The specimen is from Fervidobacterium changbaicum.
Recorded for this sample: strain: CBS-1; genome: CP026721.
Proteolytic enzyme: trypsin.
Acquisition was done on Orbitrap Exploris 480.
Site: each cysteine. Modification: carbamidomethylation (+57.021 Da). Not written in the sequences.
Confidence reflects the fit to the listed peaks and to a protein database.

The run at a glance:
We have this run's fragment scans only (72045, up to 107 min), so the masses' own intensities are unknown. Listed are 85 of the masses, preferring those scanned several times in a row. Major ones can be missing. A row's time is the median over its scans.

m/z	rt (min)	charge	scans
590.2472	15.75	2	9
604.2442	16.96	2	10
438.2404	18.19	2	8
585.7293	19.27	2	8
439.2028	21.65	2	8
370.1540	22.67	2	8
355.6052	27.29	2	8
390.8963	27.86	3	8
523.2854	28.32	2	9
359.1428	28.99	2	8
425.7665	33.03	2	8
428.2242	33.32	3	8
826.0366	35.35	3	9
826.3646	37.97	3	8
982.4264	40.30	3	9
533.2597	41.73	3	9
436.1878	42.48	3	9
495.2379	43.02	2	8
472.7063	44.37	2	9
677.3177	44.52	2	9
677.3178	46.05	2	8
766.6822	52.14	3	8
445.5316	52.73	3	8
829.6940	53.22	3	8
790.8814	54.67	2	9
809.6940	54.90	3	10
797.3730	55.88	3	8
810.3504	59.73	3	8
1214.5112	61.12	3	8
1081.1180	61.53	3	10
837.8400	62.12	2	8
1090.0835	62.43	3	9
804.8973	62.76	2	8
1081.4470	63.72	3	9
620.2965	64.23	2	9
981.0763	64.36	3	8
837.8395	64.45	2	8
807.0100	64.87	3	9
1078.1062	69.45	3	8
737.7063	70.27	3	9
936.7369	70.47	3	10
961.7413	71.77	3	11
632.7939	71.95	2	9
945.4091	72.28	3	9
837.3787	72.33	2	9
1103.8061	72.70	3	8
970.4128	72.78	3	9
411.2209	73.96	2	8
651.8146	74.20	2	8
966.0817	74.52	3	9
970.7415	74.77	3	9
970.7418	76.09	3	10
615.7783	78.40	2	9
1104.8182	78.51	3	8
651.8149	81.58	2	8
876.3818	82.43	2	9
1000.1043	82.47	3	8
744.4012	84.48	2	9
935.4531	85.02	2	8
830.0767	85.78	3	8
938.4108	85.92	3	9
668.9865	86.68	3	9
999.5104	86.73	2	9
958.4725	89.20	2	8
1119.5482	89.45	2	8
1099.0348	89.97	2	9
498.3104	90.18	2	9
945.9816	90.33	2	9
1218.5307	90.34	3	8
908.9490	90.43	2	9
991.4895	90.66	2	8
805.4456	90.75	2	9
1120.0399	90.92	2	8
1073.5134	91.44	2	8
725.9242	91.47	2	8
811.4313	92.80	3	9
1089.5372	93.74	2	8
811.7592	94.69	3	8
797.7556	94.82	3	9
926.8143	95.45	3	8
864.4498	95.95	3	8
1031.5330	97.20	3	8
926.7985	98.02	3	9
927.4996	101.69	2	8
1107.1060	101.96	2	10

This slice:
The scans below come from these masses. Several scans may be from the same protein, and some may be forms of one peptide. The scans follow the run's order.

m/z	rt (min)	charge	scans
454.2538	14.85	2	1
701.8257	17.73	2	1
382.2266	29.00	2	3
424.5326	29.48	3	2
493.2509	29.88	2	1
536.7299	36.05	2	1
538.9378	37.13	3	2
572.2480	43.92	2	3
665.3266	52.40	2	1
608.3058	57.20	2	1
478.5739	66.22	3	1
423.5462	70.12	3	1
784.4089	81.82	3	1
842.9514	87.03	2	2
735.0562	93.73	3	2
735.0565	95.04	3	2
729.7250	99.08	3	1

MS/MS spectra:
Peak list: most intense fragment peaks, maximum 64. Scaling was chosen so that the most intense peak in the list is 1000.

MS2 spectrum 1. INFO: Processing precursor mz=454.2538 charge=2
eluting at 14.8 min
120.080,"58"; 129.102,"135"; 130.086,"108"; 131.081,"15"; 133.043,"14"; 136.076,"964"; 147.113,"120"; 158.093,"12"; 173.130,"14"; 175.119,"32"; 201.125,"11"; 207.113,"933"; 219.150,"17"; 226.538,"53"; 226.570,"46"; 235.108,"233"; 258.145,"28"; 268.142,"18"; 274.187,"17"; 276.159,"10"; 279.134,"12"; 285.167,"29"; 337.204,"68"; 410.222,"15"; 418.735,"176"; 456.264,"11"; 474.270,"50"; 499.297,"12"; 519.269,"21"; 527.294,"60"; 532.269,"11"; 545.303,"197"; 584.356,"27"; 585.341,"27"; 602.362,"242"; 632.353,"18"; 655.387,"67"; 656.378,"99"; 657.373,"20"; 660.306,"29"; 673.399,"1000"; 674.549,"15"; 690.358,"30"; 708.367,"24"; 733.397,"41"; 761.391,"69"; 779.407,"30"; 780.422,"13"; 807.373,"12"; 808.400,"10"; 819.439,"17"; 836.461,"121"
Proposed sequence: AYAGRLEK
Posterior probability: 99%
From: Probable 2,3-bisphosphoglycerate-independent phosphoglycerate mutase (apgM, A0ABX5QQ66)
Matched peaks: y1-H2O 129.102, y1-NH3 130.086, Imm-Y 136.076, y1 147.113, a2 207.113, b2 235.108, y2-H2O 258.145, y2 276.159, internal AGR 285.167, y6++ 337.204, y7-NH3++ 410.222, y7++ 418.735, b5 519.269, y5-H2O 584.356, y5-NH3 585.341, y5 602.362, b6 632.353, y6-H2O 655.387, y6-NH3 656.378, y6 673.399, a7 733.397, b7 761.391, y7-NH3 819.439, y7 836.461

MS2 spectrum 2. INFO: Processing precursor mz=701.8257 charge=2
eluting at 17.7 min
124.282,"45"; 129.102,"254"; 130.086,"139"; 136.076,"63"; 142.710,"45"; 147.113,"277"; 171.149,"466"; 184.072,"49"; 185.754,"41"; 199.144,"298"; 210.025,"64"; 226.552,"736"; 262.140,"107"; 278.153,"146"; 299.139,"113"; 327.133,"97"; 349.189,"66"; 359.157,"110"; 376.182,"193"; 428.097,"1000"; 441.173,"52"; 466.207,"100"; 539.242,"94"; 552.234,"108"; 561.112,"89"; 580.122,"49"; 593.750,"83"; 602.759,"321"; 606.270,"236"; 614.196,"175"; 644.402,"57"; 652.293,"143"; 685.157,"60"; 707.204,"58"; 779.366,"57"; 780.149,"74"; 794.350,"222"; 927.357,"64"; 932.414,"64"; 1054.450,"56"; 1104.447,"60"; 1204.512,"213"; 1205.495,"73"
Proposed sequence: VVTGDHSTPCAMK
Posterior probability: 99%
From: Probable 2,3-bisphosphoglycerate-independent phosphoglycerate mutase (apgM, A0ABX5QQ66)
Matched peaks: y1-H2O 129.102, y1-NH3 130.086, y1 147.113, a2 171.149, b2 199.144, y2 278.153, y3 349.189, internal DHST 441.173, y8++ 466.207, y10++ 552.234, y11-H2O++ 593.750, y11++ 602.759, y5 606.270, y12++ 652.293, b8-H2O 779.366, y7 794.350, b10 1054.450, y11 1204.512

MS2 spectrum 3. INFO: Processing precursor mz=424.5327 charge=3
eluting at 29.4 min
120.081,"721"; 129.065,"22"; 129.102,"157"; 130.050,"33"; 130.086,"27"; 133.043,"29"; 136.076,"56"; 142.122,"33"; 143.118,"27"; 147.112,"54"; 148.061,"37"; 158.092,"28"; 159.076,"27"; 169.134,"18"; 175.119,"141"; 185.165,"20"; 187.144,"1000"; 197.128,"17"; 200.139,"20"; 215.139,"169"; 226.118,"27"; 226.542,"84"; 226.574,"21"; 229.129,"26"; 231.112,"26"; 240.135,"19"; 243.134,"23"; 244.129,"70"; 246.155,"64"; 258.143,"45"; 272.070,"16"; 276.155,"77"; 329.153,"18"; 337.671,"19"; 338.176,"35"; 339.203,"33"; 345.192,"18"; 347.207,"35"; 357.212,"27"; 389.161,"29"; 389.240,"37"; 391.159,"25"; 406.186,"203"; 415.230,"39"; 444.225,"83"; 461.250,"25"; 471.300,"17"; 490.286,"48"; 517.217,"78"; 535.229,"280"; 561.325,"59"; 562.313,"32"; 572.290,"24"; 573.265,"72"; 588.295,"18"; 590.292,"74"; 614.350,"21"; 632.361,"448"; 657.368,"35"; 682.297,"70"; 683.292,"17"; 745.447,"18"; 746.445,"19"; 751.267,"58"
Proposed sequence: KAFNEFECAR
Posterior probability: 99%
From: Probable 2,3-bisphosphoglycerate-independent phosphoglycerate mutase (apgM, A0ABX5QQ66)
Matched peaks: Imm-F 120.081, Imm-C(cam) 133.043, y1-NH3 158.092, y1 175.119, b2 200.139, y2-NH3 229.129, y2 246.155, b3 347.207, y3-NH3 389.161, internal FNE 391.159, y3 406.186, b4-NH3 444.225, b4 461.250, y4-H2O 517.217, y4 535.229, b5-NH3 573.265, b5 590.292, y5 682.297

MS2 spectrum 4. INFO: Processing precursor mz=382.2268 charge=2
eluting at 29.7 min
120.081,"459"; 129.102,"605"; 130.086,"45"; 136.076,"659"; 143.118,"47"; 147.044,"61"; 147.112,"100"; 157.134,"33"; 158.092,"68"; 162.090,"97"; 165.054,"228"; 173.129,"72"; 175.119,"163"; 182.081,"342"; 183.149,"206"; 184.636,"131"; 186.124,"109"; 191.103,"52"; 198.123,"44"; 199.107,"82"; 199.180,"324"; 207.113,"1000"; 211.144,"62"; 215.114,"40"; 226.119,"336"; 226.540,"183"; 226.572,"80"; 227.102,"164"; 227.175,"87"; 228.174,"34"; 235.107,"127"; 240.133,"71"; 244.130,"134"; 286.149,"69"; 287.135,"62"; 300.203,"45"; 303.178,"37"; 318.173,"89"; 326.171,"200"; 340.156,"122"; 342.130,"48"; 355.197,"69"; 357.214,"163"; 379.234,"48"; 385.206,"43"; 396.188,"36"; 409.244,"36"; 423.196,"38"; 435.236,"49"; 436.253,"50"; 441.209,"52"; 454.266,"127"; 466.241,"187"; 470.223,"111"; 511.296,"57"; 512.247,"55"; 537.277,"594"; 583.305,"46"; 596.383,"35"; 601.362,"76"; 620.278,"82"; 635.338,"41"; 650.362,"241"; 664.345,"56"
Proposed sequence: ILAYAGR
Posterior probability: 98%
From: Probable 2,3-bisphosphoglycerate-independent phosphoglycerate mutase (apgM, A0ABX5QQ66)
Matched peaks: Imm-Y 136.076, y1-NH3 158.092, y1 175.119, a2 199.180, y2-NH3 215.114, b2 227.175, y3-NH3 286.149, y3 303.178, y4 466.241, y5 537.277, y6 650.362

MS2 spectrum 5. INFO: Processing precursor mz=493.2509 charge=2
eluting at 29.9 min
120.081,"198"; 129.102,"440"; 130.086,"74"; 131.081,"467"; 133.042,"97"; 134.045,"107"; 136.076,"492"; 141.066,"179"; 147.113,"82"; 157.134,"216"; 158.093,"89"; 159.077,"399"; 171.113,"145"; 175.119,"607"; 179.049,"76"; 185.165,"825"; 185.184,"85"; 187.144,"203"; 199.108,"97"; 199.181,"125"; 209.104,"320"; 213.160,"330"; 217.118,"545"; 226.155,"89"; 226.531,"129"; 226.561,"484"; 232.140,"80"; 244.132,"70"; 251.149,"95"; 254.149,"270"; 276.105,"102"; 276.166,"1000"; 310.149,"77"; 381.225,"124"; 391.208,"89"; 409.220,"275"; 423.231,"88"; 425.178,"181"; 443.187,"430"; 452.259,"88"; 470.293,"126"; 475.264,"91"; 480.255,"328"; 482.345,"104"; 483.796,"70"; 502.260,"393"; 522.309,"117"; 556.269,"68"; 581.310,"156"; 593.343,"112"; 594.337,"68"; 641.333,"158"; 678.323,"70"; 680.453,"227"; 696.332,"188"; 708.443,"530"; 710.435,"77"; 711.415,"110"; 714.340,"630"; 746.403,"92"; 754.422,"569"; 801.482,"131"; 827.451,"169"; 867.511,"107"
Proposed sequence: GTLGTIHATD
Posterior probability: 50%
Other possibilities: GTIGTIHATD, probability 50%
I/L variants: identical fragment masses.
From: Probable 2,3-bisphosphoglycerate-independent phosphoglycerate mutase (apgM, A0ABX5QQ66)
Matched peaks under the best match: a2 131.081, y1 134.045, b2-H2O 141.066, b2 159.077, b3-H2O 254.149, internal HAT 310.149, internal GTIH 409.220, internal TIHA 423.231, y4-H2O 425.178, y4 443.187, y5 556.269, y7-H2O 696.332, y7 714.340

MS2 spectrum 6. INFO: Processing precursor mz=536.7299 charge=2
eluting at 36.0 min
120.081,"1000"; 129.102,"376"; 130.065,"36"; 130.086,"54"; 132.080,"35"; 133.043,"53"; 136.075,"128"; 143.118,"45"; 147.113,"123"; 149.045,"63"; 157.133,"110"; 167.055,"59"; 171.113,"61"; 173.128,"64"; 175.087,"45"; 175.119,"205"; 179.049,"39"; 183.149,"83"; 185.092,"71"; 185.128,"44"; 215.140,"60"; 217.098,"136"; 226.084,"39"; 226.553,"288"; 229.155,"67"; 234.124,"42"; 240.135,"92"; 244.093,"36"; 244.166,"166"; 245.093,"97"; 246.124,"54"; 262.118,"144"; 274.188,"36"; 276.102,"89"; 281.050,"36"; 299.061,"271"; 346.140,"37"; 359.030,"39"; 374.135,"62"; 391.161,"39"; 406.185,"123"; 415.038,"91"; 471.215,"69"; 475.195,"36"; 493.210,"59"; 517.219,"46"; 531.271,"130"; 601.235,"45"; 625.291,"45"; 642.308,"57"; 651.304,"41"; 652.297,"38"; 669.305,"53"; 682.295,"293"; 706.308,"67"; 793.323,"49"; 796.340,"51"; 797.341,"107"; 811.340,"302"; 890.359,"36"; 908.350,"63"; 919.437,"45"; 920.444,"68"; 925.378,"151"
Against scan 3, the neutral mass is about 199.13 Da lighter. Recurring here: scan 3's y1, y3 and y5. Moved by the same mass: that scan's b4 to 262.118 (b2 here), b5 to 391.161 (b3 here).
Proposed sequence: FNEFECAR
Posterior probability: 99%
From: Probable 2,3-bisphosphoglycerate-independent phosphoglycerate mutase (apgM, A0ABX5QQ66)
Matched peaks: Imm-F 120.081, Imm-C(cam) 133.043, y1 175.119, a2 234.124, b2-NH3 245.093, b2 262.118, b3-NH3 374.135, b3 391.161, y3 406.185, y4-H2O 517.219, y5 682.295, y6-H2O 793.323, y6 811.340, y7-NH3 908.350, y7 925.378

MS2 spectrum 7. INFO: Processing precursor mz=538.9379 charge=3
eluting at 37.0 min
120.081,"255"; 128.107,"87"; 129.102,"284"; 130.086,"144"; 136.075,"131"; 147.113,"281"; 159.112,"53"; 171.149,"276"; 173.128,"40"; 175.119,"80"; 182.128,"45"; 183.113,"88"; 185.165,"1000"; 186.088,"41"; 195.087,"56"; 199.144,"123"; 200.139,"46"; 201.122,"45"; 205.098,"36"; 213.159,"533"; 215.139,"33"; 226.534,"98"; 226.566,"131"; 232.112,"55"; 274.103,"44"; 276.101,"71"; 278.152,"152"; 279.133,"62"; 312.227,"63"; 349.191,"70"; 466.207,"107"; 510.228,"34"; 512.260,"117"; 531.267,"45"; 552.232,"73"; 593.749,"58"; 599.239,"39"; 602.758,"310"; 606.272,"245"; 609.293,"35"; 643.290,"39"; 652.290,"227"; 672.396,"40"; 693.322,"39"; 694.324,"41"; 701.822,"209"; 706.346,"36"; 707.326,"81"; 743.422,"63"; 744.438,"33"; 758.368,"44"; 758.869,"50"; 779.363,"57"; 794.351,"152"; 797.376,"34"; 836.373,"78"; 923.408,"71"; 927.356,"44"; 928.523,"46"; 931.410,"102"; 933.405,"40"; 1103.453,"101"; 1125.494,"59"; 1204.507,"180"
Against scan 2, the neutral mass is about 212.16 Da heavier. Shared peaks include that scan's y3, y5, y7, y8++, y10++, y11, y11++ and y12++.
Proposed sequence: VLVVTGDHSTPCAMK
Posterior probability: 99%
From: Probable 2,3-bisphosphoglycerate-independent phosphoglycerate mutase (apgM, A0ABX5QQ66)
Matched peaks: y1-H2O 129.102, y1-NH3 130.086, y1 147.113, internal VV-CO 171.149, internal VT-CO 173.128, internal VT-H2O 183.113, a2 185.165, internal VV 199.144, internal VT 201.122, b2 213.159, internal TGD 274.103, y2 278.152, b3 312.227, y3 349.191, y8++ 466.207, y10++ 552.232, y11-H2O++ 593.749, y11++ 602.758, y5 606.272, y12-H2O++ 643.290, y12++ 652.290, y13++ 701.822, y6 707.326, y14++ 758.368, y14++ M+1 758.869, y7 794.351, y8 931.410, y10 1103.453, y11 1204.507

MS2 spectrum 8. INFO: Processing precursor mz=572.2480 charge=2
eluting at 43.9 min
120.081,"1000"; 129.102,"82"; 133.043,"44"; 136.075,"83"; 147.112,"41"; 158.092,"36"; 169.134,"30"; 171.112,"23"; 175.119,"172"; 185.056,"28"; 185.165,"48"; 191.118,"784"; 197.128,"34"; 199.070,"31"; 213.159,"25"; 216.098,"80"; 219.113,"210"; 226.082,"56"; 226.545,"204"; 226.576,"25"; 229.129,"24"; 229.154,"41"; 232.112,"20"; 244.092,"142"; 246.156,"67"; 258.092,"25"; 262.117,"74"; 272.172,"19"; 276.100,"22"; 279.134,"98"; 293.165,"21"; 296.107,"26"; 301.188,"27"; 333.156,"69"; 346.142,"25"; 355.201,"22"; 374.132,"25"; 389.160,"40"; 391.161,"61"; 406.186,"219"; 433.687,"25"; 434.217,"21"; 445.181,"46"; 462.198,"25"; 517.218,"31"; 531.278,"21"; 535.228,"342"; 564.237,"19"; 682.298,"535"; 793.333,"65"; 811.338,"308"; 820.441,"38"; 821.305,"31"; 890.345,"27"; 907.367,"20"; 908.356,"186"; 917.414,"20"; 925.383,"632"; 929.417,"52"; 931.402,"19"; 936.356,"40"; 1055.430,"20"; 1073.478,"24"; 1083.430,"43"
Against scan 6, this peptide measures about 71.04 Da heavier. Shared peaks include scan 6's y1, y3, y5, y6 and y7. Moved by the same mass: scan 6's b2 to 333.156 (b3 here), b3 to 462.198 (b4 here).
Proposed sequence: AFNEFECAR
Posterior probability: 99%
From: Probable 2,3-bisphosphoglycerate-independent phosphoglycerate mutase (apgM, A0ABX5QQ66)
Matched peaks: Imm-F 120.081, Imm-C(cam) 133.043, y1-NH3 158.092, y1 175.119, a2 191.118, internal NE-CO 216.098, b2 219.113, internal NE-H2O 226.082, y2-NH3 229.129, internal NE 244.092, y2 246.156, internal FN 262.117, b3 333.156, y3-NH3 389.160, internal FNE 391.161, y3 406.186, b4 462.198, y4-H2O 517.218, y4 535.228, y5 682.298, y6-H2O 793.333, y6 811.338, y7-H2O 907.367, y7-NH3 908.356, y7 925.383, y8-NH3 1055.430

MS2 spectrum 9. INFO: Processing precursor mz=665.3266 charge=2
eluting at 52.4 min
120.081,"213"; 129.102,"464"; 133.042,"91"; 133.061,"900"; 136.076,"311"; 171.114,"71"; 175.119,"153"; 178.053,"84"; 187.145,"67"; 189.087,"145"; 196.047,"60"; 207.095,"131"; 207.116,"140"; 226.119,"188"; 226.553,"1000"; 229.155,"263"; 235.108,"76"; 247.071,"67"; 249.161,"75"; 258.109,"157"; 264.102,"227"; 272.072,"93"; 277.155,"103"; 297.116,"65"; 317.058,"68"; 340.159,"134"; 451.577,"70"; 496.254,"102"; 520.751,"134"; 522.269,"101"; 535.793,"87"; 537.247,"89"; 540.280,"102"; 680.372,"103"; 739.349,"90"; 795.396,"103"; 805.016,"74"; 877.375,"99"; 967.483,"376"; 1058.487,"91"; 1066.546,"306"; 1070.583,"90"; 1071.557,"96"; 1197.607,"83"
Proposed sequence: GTLGTIHATDVMN
Posterior probability: 40%
Other possibilities: GTIGTIHATDVMN, probability 40%
I/L variants: identical fragment masses.
From: Probable 2,3-bisphosphoglycerate-independent phosphoglycerate mutase (apgM, A0ABX5QQ66), if the peptide is right
Matched peaks under the best match: y1 133.061, y2-NH3 247.071, y2 264.102, y10-H2O++ 520.751, b7 680.372, b10 967.483, y10 1058.487, b11 1066.546, b12 1197.607

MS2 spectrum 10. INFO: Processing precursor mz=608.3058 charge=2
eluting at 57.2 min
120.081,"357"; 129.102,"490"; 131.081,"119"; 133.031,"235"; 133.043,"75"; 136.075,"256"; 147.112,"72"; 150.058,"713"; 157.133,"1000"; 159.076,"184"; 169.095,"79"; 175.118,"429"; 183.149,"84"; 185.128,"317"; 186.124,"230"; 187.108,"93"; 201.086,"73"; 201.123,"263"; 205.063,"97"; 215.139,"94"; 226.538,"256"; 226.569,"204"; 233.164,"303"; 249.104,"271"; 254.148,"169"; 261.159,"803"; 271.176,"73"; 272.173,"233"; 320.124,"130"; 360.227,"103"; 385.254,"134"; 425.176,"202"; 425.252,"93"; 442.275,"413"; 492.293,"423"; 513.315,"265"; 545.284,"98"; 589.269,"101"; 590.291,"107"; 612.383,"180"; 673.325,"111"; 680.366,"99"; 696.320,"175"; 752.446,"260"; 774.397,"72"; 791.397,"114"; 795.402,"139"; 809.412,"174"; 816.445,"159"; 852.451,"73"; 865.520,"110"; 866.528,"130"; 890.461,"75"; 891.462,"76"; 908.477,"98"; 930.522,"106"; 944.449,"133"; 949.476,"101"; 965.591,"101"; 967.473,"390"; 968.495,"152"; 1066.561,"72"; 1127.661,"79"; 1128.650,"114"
Proposed sequence: GTLGTIHATDVM
Posterior probability: 50%
Other possibilities: GTIGTIHATDVM, probability 50%
I/L variants: identical fragment masses.
From: Probable 2,3-bisphosphoglycerate-independent phosphoglycerate mutase (apgM, A0ABX5QQ66)
Matched peaks under the best match: a2 131.081, y1 150.058, b2 159.076, b3-H2O 254.148, b7 680.366, b9 852.451, y9 944.449, b10-H2O 949.476, b10 967.473, b11 1066.561

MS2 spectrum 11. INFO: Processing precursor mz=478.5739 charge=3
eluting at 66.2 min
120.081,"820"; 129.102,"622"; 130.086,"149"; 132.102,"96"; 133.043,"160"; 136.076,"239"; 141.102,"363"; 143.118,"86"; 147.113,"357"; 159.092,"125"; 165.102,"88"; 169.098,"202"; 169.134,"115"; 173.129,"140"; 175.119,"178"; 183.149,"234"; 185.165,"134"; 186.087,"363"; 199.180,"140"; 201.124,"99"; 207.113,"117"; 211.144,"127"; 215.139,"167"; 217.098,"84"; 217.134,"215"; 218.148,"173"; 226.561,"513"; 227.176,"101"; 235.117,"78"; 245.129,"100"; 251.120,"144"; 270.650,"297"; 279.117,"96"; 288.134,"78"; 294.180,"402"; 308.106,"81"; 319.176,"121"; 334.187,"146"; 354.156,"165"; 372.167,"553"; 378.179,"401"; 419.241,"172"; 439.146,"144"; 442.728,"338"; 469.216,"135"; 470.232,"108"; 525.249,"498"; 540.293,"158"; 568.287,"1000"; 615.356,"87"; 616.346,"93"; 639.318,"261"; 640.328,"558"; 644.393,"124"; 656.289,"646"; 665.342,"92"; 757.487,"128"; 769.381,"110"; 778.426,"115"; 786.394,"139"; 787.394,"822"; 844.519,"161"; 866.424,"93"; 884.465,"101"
Proposed sequence: SFHPVPIMFCAK
Posterior probability: 99%
From: Probable 2,3-bisphosphoglycerate-independent phosphoglycerate mutase (apgM, A0ABX5QQ66)
Matched peaks: Imm-F 120.081, y1-H2O 129.102, y1-NH3 130.086, Imm-C(cam) 133.043, y1 147.113, y2-NH3 201.124, a2 207.113, b2-H2O 217.098, y2 218.148, b4++ 235.117, internal PVP 294.180, internal HPV 334.187, b3-H2O 354.156, b3 372.167, y3 378.179, internal MFC 439.146, b4 469.216, y4 525.249, a5 540.293, b5 568.287, y5 656.289, b6 665.342, y6 769.381, b7 778.426, y7 866.424

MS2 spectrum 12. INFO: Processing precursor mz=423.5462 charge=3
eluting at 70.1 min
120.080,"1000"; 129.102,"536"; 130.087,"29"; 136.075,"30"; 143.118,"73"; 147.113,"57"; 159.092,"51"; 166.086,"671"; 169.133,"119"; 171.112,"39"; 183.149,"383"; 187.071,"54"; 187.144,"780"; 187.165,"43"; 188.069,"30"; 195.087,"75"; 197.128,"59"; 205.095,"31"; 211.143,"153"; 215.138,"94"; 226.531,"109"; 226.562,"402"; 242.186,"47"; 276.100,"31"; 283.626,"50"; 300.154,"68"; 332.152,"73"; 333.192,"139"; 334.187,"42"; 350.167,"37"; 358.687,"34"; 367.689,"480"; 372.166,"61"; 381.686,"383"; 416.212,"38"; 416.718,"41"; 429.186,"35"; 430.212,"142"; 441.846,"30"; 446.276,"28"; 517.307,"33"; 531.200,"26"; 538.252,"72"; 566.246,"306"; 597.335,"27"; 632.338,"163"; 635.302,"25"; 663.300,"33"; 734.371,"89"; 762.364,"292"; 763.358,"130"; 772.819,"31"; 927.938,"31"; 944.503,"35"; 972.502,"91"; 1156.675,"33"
Proposed sequence: GHSFHPVPIMF
Posterior probability: 99%
From: Probable 2,3-bisphosphoglycerate-independent phosphoglycerate mutase (apgM, A0ABX5QQ66)
Matched peaks: Imm-F 120.080, y1 166.086, b2 195.087, b5++ 283.626, b6++ 332.152, internal HPV 334.187, internal HSF 372.166, b7++ 381.686, b4 429.186, b8++ 430.212, a5 538.252, b5 566.246, a6 635.302, b6 663.300, a7 734.371, b7 762.364, a9 944.503, b9 972.502

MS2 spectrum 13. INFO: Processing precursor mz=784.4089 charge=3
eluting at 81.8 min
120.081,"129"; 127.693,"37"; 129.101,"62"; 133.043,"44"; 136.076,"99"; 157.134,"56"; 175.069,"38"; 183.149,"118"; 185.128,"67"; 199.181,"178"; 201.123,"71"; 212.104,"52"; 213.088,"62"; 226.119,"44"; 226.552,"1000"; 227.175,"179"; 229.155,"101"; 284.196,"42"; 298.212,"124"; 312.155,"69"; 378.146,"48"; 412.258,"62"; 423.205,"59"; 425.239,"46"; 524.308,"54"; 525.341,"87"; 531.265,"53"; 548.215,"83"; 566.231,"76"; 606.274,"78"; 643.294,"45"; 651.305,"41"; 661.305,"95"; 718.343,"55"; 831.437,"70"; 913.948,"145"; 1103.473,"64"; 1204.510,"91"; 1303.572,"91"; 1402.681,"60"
Against scan 7, the neutral mass is about 736.41 Da heavier. The peaks in common include scan 7's y5, y10 and y11.
Proposed sequence: ILALNPDVLVVTGDHSTPCAMK
Posterior probability: 90%
From: Probable 2,3-bisphosphoglycerate-independent phosphoglycerate mutase (apgM, A0ABX5QQ66)
Matched peaks: y1-H2O 129.101, Imm-C(cam) 133.043, a2 199.181, b2 227.175, b3 298.212, internal PDV 312.155, internal LALN 412.258, internal PDVL 425.239, internal PDVLV 524.308, b5 525.341, y5 606.274, y12-H2O++ 643.294, y17++ 913.948, y10 1103.473, y11 1204.510, y12 1303.572

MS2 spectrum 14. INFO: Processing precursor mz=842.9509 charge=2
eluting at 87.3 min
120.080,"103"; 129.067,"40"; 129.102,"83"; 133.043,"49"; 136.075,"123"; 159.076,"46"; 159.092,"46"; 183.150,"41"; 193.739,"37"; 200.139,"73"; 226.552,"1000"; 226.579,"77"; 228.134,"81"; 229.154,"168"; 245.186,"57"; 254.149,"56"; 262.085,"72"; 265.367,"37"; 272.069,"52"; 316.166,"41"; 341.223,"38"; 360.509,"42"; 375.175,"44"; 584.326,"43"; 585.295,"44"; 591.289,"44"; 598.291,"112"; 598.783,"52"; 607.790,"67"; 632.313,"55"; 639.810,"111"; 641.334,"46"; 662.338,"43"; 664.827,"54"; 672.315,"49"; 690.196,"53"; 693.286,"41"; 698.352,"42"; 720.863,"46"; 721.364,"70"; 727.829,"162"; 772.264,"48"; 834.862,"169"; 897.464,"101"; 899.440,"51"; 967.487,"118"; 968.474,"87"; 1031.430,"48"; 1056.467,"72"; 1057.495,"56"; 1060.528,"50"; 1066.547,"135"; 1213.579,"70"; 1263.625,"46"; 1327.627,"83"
Proposed sequence: GTLGTIHATDVM[+15.9949]NLIL
Posterior probability: 85%
From: Probable 2,3-bisphosphoglycerate-independent phosphoglycerate mutase (apgM, A0ABX5QQ66)
Matched peaks: b2 159.076, y2 245.186, b3-H2O 254.149, b12-H2O++ 598.291, b14++ 720.863, b14++ M+1 721.364, b10 967.487, b11 1066.547, b12 1213.579, b13-CH4SO 1263.625, b13 1327.627

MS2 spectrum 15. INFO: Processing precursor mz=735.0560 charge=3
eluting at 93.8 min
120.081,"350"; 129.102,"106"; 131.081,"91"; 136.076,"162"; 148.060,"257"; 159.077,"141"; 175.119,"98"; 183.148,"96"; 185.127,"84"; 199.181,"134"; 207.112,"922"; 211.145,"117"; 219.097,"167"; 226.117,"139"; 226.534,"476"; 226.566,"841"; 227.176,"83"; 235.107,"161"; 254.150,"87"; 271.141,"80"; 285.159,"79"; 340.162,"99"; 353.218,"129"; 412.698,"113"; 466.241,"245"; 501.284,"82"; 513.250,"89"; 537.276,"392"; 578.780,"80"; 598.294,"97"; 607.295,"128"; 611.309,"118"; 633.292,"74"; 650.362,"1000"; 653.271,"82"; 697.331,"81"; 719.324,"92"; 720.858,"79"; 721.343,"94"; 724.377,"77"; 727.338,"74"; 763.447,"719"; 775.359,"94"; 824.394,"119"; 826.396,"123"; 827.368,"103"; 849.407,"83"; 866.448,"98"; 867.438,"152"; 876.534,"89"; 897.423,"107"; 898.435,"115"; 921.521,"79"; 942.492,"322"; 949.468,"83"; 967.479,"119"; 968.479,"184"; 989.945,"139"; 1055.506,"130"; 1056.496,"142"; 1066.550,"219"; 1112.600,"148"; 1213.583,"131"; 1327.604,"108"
Compared with scan 14, this peptide measures about 518.26 Da heavier. Recurring here: that scan's b2, b10, b11, b12 and b14++. Shifted by that mass: that scan's y2 to 763.447 (y7 here).
Proposed sequence: GTLGTIHATDVM[+15.9949]NLILAYAGR
Posterior probability: 99%
From: Probable 2,3-bisphosphoglycerate-independent phosphoglycerate mutase (apgM, A0ABX5QQ66)
Matched peaks: a2 131.081, Imm-Y 136.076, b2 159.077, y1 175.119, b3-H2O 254.150, y4 466.241, y5 537.276, b12-H2O++ 598.294, b12++ 607.295, y6 650.362, b14++ 720.858, y7 763.447, y8 876.534, b18-NH3++ 942.492, b10-H2O 949.468, b10 967.479, b11 1066.550, b12 1213.583

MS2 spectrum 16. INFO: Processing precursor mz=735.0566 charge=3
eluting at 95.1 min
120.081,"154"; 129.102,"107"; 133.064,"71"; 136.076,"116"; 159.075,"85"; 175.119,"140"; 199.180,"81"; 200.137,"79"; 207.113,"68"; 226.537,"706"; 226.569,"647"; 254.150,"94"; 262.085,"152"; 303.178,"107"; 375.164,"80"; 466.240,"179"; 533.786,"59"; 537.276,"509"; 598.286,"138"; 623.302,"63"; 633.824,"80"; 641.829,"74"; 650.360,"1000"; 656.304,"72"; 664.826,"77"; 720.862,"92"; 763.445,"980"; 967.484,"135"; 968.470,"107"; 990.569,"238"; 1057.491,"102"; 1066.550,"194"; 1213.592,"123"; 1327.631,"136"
The same precursor as scan 15. Recurring here: that scan's b11, b12, b14++, y1, y4, y5, y6 and y7.
Proposed sequence: GTLGTIHATDVM[+15.9949]NLILAYAGR
Posterior probability: 99%
From: Probable 2,3-bisphosphoglycerate-independent phosphoglycerate mutase (apgM, A0ABX5QQ66)
Matched peaks: Imm-Y 136.076, b2 159.075, y1 175.119, b3-H2O 254.150, internal M[+15.9949]N 262.085, y3 303.178, y4 466.240, b11++ 533.786, y5 537.276, b12-H2O++ 598.286, y6 650.360, b14++ 720.862, y7 763.445, b10 967.484, y9 990.569, b11 1066.550, b12 1213.592, b13 1327.631

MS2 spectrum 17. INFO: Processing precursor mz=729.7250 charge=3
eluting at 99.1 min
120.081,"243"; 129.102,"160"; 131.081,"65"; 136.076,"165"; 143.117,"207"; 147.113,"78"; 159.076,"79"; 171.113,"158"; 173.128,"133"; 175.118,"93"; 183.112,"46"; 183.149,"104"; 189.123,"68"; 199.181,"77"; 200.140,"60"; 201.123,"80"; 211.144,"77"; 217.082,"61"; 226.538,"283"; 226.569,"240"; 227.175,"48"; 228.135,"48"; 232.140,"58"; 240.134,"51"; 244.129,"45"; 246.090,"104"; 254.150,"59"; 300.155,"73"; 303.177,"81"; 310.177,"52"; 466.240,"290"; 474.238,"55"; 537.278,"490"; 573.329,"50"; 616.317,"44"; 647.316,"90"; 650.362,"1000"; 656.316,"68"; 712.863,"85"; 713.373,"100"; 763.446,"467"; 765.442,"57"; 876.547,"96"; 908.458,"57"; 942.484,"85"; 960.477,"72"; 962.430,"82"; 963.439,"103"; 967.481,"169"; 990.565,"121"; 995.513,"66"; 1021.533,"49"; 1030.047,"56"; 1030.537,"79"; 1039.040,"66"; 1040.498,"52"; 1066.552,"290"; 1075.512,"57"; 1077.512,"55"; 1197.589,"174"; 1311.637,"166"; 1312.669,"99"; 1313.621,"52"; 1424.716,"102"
Compared with scan 15, this peptide measures about 15.99 Da lighter. Shared peaks include scan 15's b2, b10, b11, y1, y4, y5, y6 and y7. Moved by the same mass, divided by the ion's charge: that scan's b12 to 1197.589, b14++ to 712.863.
Proposed sequence: GTLGTIHATDVMNLILAYAGR
Posterior probability: 99%
From: Probable 2,3-bisphosphoglycerate-independent phosphoglycerate mutase (apgM, A0ABX5QQ66)
Matched peaks: a2 131.081, Imm-Y 136.076, internal LG-CO 143.117, b2 159.076, internal LG 171.113, y1 175.118, internal LI-CO 199.181, internal NL-CO 200.140, internal TD 217.082, internal LI 227.175, internal NL 228.135, y2 232.140, internal MN 246.090, b3-H2O 254.150, y3 303.177, y4 466.240, y5 537.278, b13-H2O++ 647.316, y6 650.362, b13++ 656.316, b14++ 712.863, y7 763.446, b10 967.481, y9 990.565, b11 1066.552, b12 1197.589, b13 1311.637, b14 1424.716

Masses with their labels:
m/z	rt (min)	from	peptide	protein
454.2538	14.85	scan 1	AYAGRLEK	apgM
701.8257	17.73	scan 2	VVTGDHSTPCAMK	apgM
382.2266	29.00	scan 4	ILAYAGR	apgM
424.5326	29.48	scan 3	KAFNEFECAR	apgM
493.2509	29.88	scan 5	GTLGTIHATD (I or L uncertain)	apgM
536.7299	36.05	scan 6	FNEFECAR	apgM
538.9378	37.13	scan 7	VLVVTGDHSTPCAMK	apgM
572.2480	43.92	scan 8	AFNEFECAR	apgM
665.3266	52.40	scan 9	GTLGTIHATDVMN (only a guess)	apgM, if the peptide is right
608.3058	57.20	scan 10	GTLGTIHATDVM (I or L uncertain)	apgM
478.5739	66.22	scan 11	SFHPVPIMFCAK	apgM
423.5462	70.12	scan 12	GHSFHPVPIMF	apgM
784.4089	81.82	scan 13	ILALNPDVLVVTGDHSTPCAMK	apgM
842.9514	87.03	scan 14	GTLGTIHATDVM[+15.9949]NLIL	apgM
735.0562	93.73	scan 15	GTLGTIHATDVM[+15.9949]NLILAYAGR	apgM
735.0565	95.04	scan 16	GTLGTIHATDVM[+15.9949]NLILAYAGR	apgM
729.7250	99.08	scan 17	GTLGTIHATDVMNLILAYAGR	apgM

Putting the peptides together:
- Scans 1, 2, 3, 4, 5, 6, 7, 8, 10, 11, 12, 13, 14, 15, 16 and 17: 14 peptides of Probable 2,3-bisphosphoglycerate-independent phosphoglycerate mutase (apgM, A0ABX5QQ66). These scans cover residues 324-359 and 367-400 of its 403 residues. Scan 9 may belong here too.